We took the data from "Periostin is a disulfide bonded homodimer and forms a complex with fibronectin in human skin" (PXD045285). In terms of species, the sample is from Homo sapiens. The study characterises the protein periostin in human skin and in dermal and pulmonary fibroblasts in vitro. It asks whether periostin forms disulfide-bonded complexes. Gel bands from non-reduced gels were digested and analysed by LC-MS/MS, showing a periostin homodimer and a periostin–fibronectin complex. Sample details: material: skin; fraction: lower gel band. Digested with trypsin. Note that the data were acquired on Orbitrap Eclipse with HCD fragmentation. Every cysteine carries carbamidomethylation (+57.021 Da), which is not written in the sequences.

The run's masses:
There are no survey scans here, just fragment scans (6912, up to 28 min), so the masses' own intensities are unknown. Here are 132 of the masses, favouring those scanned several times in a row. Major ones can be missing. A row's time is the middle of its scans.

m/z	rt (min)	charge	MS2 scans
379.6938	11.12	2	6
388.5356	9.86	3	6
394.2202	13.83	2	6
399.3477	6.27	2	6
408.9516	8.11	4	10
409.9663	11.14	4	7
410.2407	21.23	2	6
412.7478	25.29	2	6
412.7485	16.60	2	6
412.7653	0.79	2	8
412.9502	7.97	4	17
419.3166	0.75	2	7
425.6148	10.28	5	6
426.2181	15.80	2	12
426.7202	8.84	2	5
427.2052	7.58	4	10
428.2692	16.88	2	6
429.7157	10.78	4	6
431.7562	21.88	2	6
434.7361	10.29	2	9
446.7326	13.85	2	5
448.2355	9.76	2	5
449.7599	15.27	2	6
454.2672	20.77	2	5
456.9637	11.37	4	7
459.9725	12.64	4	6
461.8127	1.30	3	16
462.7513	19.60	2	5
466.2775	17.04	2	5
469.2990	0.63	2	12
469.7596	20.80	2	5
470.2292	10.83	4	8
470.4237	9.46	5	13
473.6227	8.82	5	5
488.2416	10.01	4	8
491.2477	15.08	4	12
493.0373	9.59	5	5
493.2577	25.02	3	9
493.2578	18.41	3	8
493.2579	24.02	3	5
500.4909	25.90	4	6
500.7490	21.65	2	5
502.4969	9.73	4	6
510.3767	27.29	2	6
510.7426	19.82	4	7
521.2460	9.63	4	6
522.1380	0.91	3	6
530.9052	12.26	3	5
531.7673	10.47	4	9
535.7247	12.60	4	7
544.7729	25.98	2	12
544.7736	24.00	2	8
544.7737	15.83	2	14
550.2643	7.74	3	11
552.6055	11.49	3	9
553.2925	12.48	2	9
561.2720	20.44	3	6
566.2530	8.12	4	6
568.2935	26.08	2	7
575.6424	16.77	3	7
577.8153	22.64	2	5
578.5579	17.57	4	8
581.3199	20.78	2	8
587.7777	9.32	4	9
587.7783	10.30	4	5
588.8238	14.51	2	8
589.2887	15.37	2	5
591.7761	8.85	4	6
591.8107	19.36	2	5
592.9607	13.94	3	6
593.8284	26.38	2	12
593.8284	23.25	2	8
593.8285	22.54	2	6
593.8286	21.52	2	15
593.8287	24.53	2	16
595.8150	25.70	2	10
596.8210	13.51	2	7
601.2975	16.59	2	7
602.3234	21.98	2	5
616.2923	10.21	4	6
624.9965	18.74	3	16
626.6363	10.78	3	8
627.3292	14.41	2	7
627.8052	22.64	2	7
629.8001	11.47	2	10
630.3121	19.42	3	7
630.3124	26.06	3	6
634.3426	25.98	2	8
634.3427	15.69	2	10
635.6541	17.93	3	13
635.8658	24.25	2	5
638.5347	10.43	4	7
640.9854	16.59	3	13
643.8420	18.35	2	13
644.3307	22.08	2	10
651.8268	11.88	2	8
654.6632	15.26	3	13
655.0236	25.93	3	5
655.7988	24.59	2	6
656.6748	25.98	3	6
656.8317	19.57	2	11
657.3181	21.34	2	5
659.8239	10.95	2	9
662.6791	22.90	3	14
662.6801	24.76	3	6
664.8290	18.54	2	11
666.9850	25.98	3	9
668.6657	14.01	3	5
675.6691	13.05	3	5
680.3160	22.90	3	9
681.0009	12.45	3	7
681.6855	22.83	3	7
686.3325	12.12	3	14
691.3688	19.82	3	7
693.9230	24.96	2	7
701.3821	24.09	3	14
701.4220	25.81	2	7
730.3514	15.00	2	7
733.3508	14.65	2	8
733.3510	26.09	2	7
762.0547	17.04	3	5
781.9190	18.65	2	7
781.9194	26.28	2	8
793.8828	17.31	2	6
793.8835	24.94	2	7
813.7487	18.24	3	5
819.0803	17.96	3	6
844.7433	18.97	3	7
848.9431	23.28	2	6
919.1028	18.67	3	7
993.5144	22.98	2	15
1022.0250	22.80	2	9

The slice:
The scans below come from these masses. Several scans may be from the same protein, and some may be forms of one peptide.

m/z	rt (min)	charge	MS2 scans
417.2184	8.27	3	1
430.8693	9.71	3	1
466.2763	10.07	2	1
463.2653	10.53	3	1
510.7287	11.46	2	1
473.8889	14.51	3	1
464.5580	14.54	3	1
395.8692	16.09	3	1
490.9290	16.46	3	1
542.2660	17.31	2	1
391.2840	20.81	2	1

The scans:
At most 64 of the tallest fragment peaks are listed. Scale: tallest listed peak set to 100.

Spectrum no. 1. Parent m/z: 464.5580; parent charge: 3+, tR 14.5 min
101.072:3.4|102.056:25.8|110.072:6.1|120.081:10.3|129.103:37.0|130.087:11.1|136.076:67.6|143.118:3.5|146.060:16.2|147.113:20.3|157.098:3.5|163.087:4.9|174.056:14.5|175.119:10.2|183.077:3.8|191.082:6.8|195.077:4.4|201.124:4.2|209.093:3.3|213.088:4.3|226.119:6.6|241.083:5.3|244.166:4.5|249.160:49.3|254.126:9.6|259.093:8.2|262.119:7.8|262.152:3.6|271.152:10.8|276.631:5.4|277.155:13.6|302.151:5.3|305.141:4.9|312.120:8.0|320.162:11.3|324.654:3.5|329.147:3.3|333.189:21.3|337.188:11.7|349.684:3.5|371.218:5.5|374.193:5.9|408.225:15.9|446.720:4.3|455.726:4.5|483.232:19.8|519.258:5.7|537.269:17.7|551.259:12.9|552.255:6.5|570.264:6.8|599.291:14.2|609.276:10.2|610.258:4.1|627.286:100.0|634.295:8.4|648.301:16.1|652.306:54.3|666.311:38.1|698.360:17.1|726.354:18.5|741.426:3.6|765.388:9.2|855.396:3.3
Assignments:
147.113 → y1 +K
337.188 → y2 +W(kyn)
408.225 → y3 +A
537.269 → y4 +E
666.311 → y5 +E
271.152 → b2 +NR
483.232 → b4 +PD
570.264 → b5 +S
627.286 → b6 +G
726.354 → b7 +V
855.396 → b8 +E
129.103 → y1-18
130.087 → y1-17
320.162 → y2-17
519.258 → y4-18
648.301 → y5-18
324.654 → y5-18^2+
254.126 → b2-17
552.255 → b5-18
276.631 → b5-18^2+
609.276 → b6-18
610.258 → b6-17
305.141 → b6-18^2+
599.291 → a6
698.360 → a7
157.098 → internal GV
213.088 → internal PD
241.083 → internal EE-18
259.093 → internal EE
262.119 → internal AW(kyn)
102.056 → imm. E
Peptide: NRPDSGVEEAW(kyn)K - very likely, 90%
From: Periplakin (PPL, O60437)

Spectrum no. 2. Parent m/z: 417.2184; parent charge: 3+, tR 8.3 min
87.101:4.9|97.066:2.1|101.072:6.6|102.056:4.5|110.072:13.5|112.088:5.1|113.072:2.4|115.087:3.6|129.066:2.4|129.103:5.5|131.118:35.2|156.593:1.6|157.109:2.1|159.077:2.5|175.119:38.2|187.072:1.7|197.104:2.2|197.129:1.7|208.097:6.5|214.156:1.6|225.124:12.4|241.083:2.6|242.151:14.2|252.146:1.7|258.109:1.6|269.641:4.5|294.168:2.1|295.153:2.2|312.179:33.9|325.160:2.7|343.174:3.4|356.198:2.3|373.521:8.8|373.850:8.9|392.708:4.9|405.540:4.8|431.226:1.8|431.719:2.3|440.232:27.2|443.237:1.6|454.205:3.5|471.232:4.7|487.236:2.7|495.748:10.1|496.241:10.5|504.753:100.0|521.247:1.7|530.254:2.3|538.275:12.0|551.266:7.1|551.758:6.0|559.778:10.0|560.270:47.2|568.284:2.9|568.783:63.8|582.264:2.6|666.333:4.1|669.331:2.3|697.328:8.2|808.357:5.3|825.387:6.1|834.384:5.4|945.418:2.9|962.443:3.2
Assignments:
175.119 → y1 +R
312.179 → y2 +H
156.593 → y2^2+
538.275 → y4 +PE
269.641 → y4^2+
666.333 → y5 +Q
440.232 → y7^2+ +GR
504.753 → y8^2+ +E
568.783 → y9^2+ +Q
242.151 → b2 +LQ
157.109 → y1-18
294.168 → y2-18
295.153 → y2-17
521.247 → y4-17
325.160 → y5-17^2+
431.226 → y7-18^2+
431.719 → y7-17^2+
495.748 → y8-18^2+
496.241 → y8-17^2+
559.778 → y9-18^2+
560.270 → y9-17^2+
225.124 → b2-17
214.156 → a2
159.077 → internal EG-28
187.072 → internal EG
258.109 → internal QE
343.174 → internal EGR
471.232 → internal QEGR
101.072 → imm. Q
102.056 → imm. E
110.072 → imm. H
112.088 → imm. R-17
Peptide: LQEGRQPEHR - near certain, 99%
From: Periplakin (PPL, O60437)

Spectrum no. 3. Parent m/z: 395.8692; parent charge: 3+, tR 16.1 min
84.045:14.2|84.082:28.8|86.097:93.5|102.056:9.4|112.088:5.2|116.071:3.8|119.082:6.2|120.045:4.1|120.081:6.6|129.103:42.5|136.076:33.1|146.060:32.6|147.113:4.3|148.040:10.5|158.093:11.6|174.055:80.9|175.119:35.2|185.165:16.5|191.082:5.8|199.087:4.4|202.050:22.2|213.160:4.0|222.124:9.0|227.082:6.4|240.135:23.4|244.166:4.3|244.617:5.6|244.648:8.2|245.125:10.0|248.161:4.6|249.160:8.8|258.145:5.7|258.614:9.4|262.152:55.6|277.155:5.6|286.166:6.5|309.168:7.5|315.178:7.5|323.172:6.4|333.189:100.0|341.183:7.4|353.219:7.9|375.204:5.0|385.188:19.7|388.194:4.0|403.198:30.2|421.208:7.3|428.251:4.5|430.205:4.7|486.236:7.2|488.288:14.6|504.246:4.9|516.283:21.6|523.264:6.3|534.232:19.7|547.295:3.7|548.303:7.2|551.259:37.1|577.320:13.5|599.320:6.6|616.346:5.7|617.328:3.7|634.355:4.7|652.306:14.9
Assignments:
175.119 → y1 +R
262.152 → y2 +S
333.189 → y3 +A
551.259 → y4 +W(diox)
652.306 → y5 +T
258.145 → b2 +EK
421.208 → b3 +Y
158.093 → y1-17
245.125 → y2-17
315.178 → y3-18
534.232 → y4-17
240.135 → b2-18
403.198 → b3-18
516.283 → b4-18
617.328 → b5-18
309.168 → b5-18^2+
102.056 → a1
249.160 → internal YL-28
277.155 → internal YL
504.246 → internal LTW(diox)A
84.045 → imm. E-18
84.082 → imm. K-17
86.097 → imm. L/I
112.088 → imm. R-17
136.076 → imm. Y
Peptide: EKYLTW(diox)ASR - very likely, 90%
From: Immunoglobulin heavy constant alpha 1 (IGHA1, P01876) (or a close relative)

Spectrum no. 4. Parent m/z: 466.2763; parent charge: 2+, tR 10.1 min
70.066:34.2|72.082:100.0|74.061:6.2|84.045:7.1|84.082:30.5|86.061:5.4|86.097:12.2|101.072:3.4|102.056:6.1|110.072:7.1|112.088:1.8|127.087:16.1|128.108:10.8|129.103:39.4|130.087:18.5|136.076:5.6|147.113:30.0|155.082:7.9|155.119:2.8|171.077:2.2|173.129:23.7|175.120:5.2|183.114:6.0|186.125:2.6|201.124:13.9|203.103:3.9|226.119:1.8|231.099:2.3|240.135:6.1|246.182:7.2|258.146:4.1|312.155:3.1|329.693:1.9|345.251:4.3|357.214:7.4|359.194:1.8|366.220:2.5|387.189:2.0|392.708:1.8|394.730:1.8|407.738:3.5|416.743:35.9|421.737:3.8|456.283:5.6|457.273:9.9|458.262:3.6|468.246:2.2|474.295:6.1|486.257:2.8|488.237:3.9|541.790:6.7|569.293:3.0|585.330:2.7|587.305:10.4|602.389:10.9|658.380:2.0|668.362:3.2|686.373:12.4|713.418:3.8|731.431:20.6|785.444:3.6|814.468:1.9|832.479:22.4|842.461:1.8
Assignments:
147.113 → y1 +K
246.182 → y2 +V
345.251 → y3 +V
474.295 → y4 +E
602.389 → y5 +K
731.431 → y6 +E
366.220 → y6^2+
832.479 → y7 +T
416.743 → y7^2+
201.124 → b2 +VT
458.262 → b4 +EK
587.305 → b5 +E
686.373 → b6 +V
785.444 → b7 +V
129.103 → y1-18
130.087 → y1-17
456.283 → y4-18
713.418 → y6-18
357.214 → y6-18^2+
814.468 → y7-18
407.738 → y7-18^2+
183.114 → b2-18
312.155 → b3-18
569.293 → b5-18
668.362 → b6-18
173.129 → a2
658.380 → a6
457.273 → prec-18^2+
203.103 → internal TE-28
231.099 → internal TE
240.135 → internal EK-18
258.146 → internal EK
359.194 → internal TEK
387.189 → internal EKE
486.257 → internal EKEV
488.237 → internal TEKE
72.082 → imm. V
74.061 → imm. T
84.045 → imm. E-18
84.082 → imm. K-17
102.056 → imm. E
Peptide: VTEKEVVK - near certain, 99%
From: Periplakin (PPL, O60437)

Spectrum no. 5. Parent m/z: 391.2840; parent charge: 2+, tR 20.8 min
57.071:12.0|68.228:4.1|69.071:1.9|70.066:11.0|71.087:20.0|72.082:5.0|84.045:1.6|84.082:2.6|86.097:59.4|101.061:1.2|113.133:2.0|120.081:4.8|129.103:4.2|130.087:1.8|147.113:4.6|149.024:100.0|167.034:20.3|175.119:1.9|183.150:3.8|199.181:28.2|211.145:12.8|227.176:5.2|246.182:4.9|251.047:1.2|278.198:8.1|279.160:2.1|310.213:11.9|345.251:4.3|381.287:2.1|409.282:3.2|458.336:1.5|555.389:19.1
Assignments:
147.113 → y1 +K
246.182 → y2 +V
345.251 → y3 +V
458.336 → y4 +L
555.389 → y5 +P
278.198 → y5^2+
227.176 → b2 +II
129.103 → y1-18
130.087 → y1-17
199.181 → a2
183.150 → internal IP-28
211.145 → internal IP
310.213 → internal PLV
409.282 → internal PLVV
70.066 → imm. P
72.082 → imm. V
84.082 → imm. K-17
86.097 → imm. L/I
Peptide: IIPLVVK - toss-up, 40%; or LIPLVVK - toss-up, 40%
Mass alone cannot separate the I and L versions.
From: Cullin-associated NEDD8-dissociated protein 1 (CAND1, Q86VP6) (or a close relative)

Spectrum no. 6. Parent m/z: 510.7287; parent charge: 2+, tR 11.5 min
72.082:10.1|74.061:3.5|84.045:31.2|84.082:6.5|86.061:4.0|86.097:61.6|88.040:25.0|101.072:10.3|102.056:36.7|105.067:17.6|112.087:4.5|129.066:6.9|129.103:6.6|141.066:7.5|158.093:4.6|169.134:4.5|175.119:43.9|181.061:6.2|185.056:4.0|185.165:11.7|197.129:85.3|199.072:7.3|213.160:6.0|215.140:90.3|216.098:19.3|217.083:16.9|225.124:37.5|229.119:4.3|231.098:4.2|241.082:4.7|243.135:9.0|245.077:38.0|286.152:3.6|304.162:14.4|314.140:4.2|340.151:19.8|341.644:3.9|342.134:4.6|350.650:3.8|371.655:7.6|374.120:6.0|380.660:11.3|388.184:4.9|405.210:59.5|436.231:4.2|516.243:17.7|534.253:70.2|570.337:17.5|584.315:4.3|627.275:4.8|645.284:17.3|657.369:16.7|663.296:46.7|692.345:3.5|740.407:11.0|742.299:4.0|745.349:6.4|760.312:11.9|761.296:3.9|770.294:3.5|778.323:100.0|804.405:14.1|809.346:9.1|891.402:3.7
Assignments:
175.119 → y1 +R
304.162 → y2 +E
405.210 → y3 +T
534.253 → y4 +E
663.296 → y5 +E
778.323 → y6 +D
891.402 → y7 +L
243.135 → b2 +EL
158.093 → y1-17
286.152 → y2-18
388.184 → y3-17
516.243 → y4-18
645.284 → y5-18
760.312 → y6-18
761.296 → y6-17
380.660 → y6-18^2+
225.124 → b2-18
340.151 → b3-18
102.056 → a1
215.140 → a2
217.083 → internal DE-28
229.119 → internal LD
231.098 → internal ET
245.077 → internal DE
374.120 → internal DEE
74.061 → imm. T
84.045 → imm. E-18
86.097 → imm. L/I
88.040 → imm. D
112.087 → imm. R-17
Peptide: ELDEETER - near certain, 99%
From: Periplakin (PPL, O60437)

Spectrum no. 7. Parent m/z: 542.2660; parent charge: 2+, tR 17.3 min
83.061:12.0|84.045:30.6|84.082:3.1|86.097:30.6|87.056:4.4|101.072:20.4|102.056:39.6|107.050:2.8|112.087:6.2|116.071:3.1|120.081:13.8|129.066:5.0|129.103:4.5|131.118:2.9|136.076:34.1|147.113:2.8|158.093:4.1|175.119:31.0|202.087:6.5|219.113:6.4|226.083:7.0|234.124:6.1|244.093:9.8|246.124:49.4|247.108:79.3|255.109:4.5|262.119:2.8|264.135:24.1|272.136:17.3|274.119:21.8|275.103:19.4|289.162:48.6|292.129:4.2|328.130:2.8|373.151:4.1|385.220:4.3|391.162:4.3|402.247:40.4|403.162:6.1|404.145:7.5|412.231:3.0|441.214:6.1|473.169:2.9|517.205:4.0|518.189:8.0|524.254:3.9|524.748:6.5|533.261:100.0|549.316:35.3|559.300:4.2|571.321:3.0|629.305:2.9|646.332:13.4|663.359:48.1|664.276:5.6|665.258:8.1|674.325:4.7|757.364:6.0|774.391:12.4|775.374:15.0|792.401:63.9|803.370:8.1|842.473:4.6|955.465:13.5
Assignments:
175.119 → y1 +R
289.162 → y2 +N
402.247 → y3 +I
549.316 → y4 +F
663.359 → y5 +N
792.401 → y6 +E
955.465 → y7 +Y
292.129 → b2 +QY
158.093 → y1-17
272.136 → y2-17
385.220 → y3-17
646.332 → y5-17
774.391 → y6-18
775.374 → y6-17
274.119 → b2-18
275.103 → b2-17
403.162 → b3-18
404.145 → b3-17
517.205 → b4-18
518.189 → b4-17
664.276 → b5-18
665.258 → b5-17
101.072 → a1
264.135 → a2
533.261 → prec-18^2+
226.083 → internal EN-18
234.124 → internal NF-28
244.093 → internal EN
262.119 → internal NF
373.151 → internal ENF-18
391.162 → internal ENF
84.045 → imm. E-18
86.097 → imm. L/I
87.056 → imm. N
102.056 → imm. E
112.087 → imm. R-17
120.081 → imm. F
136.076 → imm. Y
Peptide: QYENFINR - near certain, 99%
From: Periplakin (PPL, O60437)

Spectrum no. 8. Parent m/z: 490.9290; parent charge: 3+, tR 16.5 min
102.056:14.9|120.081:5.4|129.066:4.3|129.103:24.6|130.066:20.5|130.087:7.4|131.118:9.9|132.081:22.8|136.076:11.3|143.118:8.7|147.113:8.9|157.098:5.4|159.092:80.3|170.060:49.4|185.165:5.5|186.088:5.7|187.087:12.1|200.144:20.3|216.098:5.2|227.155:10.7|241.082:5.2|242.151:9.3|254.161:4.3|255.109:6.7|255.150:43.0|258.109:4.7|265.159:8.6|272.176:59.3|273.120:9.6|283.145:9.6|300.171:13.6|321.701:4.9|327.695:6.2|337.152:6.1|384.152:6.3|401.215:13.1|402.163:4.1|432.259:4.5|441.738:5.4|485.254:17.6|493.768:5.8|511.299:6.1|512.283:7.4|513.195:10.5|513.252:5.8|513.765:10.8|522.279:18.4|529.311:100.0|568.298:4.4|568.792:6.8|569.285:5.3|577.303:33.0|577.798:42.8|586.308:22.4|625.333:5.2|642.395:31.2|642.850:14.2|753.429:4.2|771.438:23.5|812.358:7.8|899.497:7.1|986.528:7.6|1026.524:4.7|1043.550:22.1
Assignments:
147.113 → y1 +K
432.259 → y3 +RE
529.311 → y4 +P
265.159 → y4^2+
642.395 → y5 +L
321.701 → y5^2+
771.438 → y6 +E
899.497 → y7 +Q
986.528 → y8 +S
493.768 → y8^2+
1043.550 → y9 +G
522.279 → y9^2+
586.308 → y10^2+ +Q
642.850 → y11^2+ +L
300.171 → b2 +WL
485.254 → b4 +QG
129.103 → y1-18
130.087 → y1-17
511.299 → y4-18
512.283 → y4-17
753.429 → y6-18
441.738 → y7-17^2+
1026.524 → y9-17
513.765 → y9-17^2+
577.303 → y10-18^2+
577.798 → y10-17^2+
812.358 → b7-17
272.176 → a2
186.088 → internal QG
216.098 → internal SQ
242.151 → internal LQ
254.161 → internal PR
255.109 → internal QGS-18
258.109 → internal QE
273.120 → internal QGS
402.163 → internal GSQE
102.056 → imm. E
159.092 → imm. W
Peptide: WLQGSQELPREK - near certain, 99%
From: Immunoglobulin heavy constant alpha 1 (IGHA1, P01876) (or a close relative)

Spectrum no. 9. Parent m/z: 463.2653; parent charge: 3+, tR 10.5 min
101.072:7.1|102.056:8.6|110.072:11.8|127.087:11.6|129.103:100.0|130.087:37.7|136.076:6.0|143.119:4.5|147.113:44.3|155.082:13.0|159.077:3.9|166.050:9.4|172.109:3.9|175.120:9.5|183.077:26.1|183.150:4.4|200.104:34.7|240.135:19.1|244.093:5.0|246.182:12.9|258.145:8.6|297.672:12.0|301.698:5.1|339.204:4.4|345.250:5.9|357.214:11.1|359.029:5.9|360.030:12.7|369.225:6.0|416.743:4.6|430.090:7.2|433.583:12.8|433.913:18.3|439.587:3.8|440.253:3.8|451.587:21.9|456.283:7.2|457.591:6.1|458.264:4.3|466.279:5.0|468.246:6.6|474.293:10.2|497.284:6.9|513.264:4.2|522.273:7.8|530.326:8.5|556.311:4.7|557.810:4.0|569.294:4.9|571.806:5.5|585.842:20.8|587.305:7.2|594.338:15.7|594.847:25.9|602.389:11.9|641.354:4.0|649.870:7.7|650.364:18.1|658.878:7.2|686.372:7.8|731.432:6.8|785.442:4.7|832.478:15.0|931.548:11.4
Relative to scan 4, this peptide measures about 456.24 Da heavier. Recurring here: scan 4's y1, y2, y3, y4, y5, y6, y7 and y7^2+.
Assignments:
147.113 → y1 +K
246.182 → y2 +V
345.250 → y3 +V
474.293 → y4 +E
602.389 → y5 +K
301.698 → y5^2+
731.432 → y6 +E
832.478 → y7 +T
416.743 → y7^2+
931.548 → y8 +V
466.279 → y8^2+
530.326 → y9^2+ +K
594.847 → y10^2+ +E
658.878 → y11^2+ +Q
439.587 → y11^3+
200.104 → b2 +AQ
556.311 → b5 +EKV
522.273 → b9^2+
571.806 → b10^2+ +V
129.103 → y1-18
130.087 → y1-17
456.283 → y4-18
357.214 → y6-18^2+
585.842 → y10-18^2+
649.870 → y11-18^2+
650.364 → y11-17^2+
183.077 → b2-17
513.264 → b9-18^2+
172.109 → a2
457.591 → prec-17^3+
240.135 → internal EK-18
258.145 → internal EK
458.264 → internal EKVT
101.072 → imm. Q
102.056 → imm. E
Peptide: AQEKVTEKEVVK - near certain, 99%
From: Periplakin (PPL, O60437)

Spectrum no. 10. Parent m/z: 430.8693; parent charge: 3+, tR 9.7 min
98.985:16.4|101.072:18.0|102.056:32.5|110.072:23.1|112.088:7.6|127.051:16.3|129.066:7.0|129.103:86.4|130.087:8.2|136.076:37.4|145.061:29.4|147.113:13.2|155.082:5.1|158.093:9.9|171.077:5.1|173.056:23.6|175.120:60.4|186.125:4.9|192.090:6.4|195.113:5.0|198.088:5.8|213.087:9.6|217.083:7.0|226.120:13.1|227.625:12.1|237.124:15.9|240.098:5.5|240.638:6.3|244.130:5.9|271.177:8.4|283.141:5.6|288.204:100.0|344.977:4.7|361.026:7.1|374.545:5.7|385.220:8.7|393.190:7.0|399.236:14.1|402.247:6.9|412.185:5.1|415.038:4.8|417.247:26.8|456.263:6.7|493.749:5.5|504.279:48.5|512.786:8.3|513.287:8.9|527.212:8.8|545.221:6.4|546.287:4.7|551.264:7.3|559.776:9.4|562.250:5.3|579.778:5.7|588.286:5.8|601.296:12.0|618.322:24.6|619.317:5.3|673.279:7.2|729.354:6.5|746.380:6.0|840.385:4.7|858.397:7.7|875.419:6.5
Assignments:
175.120 → y1 +R
288.204 → y2 +L
417.247 → y3 +E
504.279 → y4 +S
618.322 → y5 +N
746.380 → y6 +Q
875.419 → y7 +E
559.776 → y9^2+ +DK
588.286 → y10^2+ +G
173.056 → b2 +DG
545.221 → b5 +DKE
673.279 → b6 +Q
158.093 → y1-17
271.177 → y2-17
399.236 → y3-18
244.130 → y4-17^2+
601.296 → y5-17
729.354 → y6-17
858.397 → y7-17
493.749 → y8-17^2+
551.264 → y9-17^2+
579.778 → y10-17^2+
527.212 → b5-18
145.061 → a2
217.083 → internal SE
101.072 → imm. Q
102.056 → imm. E
112.088 → imm. R-17
Peptide: DGDKEQNSELR - near certain, 99%
From: Periplakin (PPL, O60437)

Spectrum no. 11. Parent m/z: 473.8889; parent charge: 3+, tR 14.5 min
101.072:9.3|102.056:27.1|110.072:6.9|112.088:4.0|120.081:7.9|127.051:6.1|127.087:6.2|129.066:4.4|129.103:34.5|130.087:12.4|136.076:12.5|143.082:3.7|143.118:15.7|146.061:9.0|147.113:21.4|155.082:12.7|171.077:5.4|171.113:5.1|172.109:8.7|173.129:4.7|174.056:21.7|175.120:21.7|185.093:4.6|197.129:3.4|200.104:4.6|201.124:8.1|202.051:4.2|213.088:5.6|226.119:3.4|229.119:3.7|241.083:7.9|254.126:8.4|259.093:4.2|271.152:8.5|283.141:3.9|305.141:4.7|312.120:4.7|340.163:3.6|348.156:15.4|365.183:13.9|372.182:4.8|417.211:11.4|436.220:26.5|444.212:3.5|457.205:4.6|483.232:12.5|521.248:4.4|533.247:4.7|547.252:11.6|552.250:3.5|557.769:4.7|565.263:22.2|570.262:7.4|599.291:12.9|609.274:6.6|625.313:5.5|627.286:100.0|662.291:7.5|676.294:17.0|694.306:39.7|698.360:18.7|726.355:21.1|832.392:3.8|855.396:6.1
Relative to scan 1, this peptide measures about 27.99 Da heavier. Shared peaks include scan 1's b2, b4, b5, b6, b7, b8 and y1. Moved by the same mass: scan 1's y2 to 365.183, y3 to 436.220, y4 to 565.263, y5 to 694.306.
Assignments:
147.113 → y1 +K
365.183 → y2 +W(diox)
436.220 → y3 +A
565.263 → y4 +E
694.306 → y5 +E
271.152 → b2 +NR
483.232 → b4 +PD
570.262 → b5 +S
627.286 → b6 +G
726.355 → b7 +V
855.396 → b8 +E
129.103 → y1-18
130.087 → y1-17
348.156 → y2-17
547.252 → y4-18
676.294 → y5-18
832.392 → y7-18
254.126 → b2-17
552.250 → b5-18
609.274 → b6-18
305.141 → b6-18^2+
599.291 → a6
698.360 → a7
185.093 → internal PD-28
201.124 → internal VE-28
213.088 → internal PD
229.119 → internal VE
241.083 → internal EE-18
259.093 → internal EE
102.056 → imm. E
112.088 → imm. R-17
Peptide: NRPDSGVEEAW(diox)K - very likely, 90%
From: Periplakin (PPL, O60437)

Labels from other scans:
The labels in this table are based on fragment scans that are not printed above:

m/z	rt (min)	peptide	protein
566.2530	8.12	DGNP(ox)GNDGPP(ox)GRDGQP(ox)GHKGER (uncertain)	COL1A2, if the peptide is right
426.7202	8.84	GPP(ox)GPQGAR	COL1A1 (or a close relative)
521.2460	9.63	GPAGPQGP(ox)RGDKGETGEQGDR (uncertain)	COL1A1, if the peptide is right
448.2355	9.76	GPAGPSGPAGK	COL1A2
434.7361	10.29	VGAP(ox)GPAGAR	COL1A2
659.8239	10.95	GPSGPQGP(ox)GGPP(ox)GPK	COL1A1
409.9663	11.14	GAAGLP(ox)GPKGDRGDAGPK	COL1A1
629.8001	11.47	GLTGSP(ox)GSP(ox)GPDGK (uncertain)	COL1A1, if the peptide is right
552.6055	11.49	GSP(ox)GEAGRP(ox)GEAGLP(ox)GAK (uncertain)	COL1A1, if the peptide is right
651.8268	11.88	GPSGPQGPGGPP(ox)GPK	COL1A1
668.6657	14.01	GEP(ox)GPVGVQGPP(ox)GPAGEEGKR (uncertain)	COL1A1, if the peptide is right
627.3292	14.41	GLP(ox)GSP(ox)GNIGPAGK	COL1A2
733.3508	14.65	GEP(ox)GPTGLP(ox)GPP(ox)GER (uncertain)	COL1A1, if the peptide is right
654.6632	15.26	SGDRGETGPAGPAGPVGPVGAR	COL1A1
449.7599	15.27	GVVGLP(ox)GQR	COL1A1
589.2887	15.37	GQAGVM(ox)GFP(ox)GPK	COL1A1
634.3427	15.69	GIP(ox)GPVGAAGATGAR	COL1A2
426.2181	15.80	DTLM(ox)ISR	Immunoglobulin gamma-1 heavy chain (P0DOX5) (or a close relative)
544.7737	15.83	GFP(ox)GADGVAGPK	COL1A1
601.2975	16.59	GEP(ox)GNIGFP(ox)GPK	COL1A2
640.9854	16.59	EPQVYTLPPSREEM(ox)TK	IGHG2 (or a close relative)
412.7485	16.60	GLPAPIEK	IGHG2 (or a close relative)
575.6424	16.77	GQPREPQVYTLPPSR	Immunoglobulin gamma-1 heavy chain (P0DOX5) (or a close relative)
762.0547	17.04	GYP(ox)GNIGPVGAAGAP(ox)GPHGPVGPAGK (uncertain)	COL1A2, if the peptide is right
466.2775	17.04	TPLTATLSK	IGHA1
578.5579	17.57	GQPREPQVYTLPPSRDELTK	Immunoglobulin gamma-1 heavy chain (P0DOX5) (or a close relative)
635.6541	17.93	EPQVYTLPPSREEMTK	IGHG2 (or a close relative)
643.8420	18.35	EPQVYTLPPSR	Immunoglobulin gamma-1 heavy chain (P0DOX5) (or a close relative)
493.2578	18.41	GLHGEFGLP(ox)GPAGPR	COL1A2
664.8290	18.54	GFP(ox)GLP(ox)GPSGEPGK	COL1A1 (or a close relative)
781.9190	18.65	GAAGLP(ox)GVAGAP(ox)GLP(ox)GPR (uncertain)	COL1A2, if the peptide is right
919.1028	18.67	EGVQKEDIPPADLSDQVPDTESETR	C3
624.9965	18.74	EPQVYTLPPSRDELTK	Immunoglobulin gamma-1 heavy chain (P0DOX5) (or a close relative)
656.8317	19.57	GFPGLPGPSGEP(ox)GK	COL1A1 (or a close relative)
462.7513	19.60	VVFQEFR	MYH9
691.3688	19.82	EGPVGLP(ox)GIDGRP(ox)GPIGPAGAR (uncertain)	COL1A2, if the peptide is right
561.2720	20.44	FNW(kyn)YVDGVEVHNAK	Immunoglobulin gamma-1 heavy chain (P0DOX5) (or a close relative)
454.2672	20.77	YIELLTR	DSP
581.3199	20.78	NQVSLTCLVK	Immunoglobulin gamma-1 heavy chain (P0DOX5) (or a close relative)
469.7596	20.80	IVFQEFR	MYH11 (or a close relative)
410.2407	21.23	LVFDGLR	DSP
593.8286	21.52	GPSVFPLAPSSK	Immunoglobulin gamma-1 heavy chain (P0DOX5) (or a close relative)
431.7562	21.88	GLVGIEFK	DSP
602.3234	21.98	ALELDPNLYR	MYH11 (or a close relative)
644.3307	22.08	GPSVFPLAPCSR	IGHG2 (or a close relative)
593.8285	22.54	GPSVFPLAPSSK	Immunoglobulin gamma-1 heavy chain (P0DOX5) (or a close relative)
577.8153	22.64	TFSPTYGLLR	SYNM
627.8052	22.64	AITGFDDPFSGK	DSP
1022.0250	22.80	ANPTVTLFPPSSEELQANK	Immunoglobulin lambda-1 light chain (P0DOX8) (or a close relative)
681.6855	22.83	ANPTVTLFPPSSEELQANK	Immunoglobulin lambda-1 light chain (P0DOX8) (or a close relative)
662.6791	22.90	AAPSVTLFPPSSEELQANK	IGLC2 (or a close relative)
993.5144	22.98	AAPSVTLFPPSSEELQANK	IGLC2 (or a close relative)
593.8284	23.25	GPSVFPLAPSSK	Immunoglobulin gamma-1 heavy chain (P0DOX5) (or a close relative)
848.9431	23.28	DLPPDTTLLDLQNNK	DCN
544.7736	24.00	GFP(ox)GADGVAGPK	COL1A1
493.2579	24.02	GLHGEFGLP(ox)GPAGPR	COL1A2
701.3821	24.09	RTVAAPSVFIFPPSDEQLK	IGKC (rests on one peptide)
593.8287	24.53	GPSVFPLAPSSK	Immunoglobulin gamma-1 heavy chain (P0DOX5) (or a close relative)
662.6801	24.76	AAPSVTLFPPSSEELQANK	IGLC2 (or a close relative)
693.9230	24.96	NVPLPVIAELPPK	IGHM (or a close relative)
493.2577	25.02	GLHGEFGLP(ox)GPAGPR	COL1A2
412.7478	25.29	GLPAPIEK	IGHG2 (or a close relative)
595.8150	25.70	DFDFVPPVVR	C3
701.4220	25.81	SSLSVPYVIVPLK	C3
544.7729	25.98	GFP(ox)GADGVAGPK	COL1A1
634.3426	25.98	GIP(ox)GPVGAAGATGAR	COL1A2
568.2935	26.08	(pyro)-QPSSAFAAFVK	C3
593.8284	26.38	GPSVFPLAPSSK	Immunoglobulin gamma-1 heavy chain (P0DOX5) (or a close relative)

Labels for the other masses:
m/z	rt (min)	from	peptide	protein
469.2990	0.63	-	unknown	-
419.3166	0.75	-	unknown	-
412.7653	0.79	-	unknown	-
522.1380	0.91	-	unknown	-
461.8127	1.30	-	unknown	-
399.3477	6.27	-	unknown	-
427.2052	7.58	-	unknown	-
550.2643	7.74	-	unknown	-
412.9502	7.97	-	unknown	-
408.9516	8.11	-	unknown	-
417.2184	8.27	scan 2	LQEGRQPEHR	PPL
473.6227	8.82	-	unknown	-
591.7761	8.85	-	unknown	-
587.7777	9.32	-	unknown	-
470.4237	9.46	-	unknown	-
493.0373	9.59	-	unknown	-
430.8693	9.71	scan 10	DGDKEQNSELR	PPL
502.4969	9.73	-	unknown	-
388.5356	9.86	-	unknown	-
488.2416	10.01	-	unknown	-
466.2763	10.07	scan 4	VTEKEVVK	PPL
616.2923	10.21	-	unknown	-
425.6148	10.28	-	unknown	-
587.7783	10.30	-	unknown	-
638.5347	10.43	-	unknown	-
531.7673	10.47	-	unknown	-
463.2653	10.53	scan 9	AQEKVTEKEVVK	PPL
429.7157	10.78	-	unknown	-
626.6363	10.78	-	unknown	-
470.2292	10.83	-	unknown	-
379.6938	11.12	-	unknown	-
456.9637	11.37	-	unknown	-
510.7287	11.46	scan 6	ELDEETER	PPL
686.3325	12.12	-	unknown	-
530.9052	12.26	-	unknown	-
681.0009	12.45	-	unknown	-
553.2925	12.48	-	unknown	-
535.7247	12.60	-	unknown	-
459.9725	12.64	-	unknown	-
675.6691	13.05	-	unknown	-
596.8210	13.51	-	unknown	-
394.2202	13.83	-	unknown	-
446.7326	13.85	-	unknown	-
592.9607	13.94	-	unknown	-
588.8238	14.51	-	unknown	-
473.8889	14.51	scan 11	NRPDSGVEEAW(diox)K	PPL
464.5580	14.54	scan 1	NRPDSGVEEAW(kyn)K	PPL
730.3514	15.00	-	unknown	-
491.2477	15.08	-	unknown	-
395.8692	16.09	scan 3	EKYLTW(diox)ASR	IGHA1 (or a close relative)
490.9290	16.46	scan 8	WLQGSQELPREK	IGHA1 (or a close relative)
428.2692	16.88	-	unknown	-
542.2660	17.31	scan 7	QYENFINR	PPL
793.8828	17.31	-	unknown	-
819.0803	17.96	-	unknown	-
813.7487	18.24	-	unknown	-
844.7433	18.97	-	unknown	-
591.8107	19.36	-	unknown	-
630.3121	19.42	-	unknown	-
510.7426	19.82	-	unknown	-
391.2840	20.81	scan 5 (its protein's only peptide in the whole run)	IIPLVVK (I or L uncertain)	CAND1 (or a close relative) (rests on one peptide)
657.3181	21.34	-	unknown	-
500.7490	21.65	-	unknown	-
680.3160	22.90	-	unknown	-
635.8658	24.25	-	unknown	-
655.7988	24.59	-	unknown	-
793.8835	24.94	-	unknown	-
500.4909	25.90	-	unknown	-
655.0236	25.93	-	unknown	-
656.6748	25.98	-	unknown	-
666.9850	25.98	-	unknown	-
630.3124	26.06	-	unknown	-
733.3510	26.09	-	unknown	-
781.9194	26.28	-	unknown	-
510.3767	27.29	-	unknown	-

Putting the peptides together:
- Scans 1, 2, 4, 6, 7, 9, 10 and 11: 7 peptides of Periplakin (PPL, O60437). These scans cover residues 59-68, 185-195, 254-261, 883-894, 898-905 and 1048-1059 of its 1756 residues.
- Scans 3 and 8: 2 peptides of Immunoglobulin heavy constant alpha 1 (IGHA1, P01876). These scans cover residues 264-282 of its 398 residues. Each could also come from a close relative.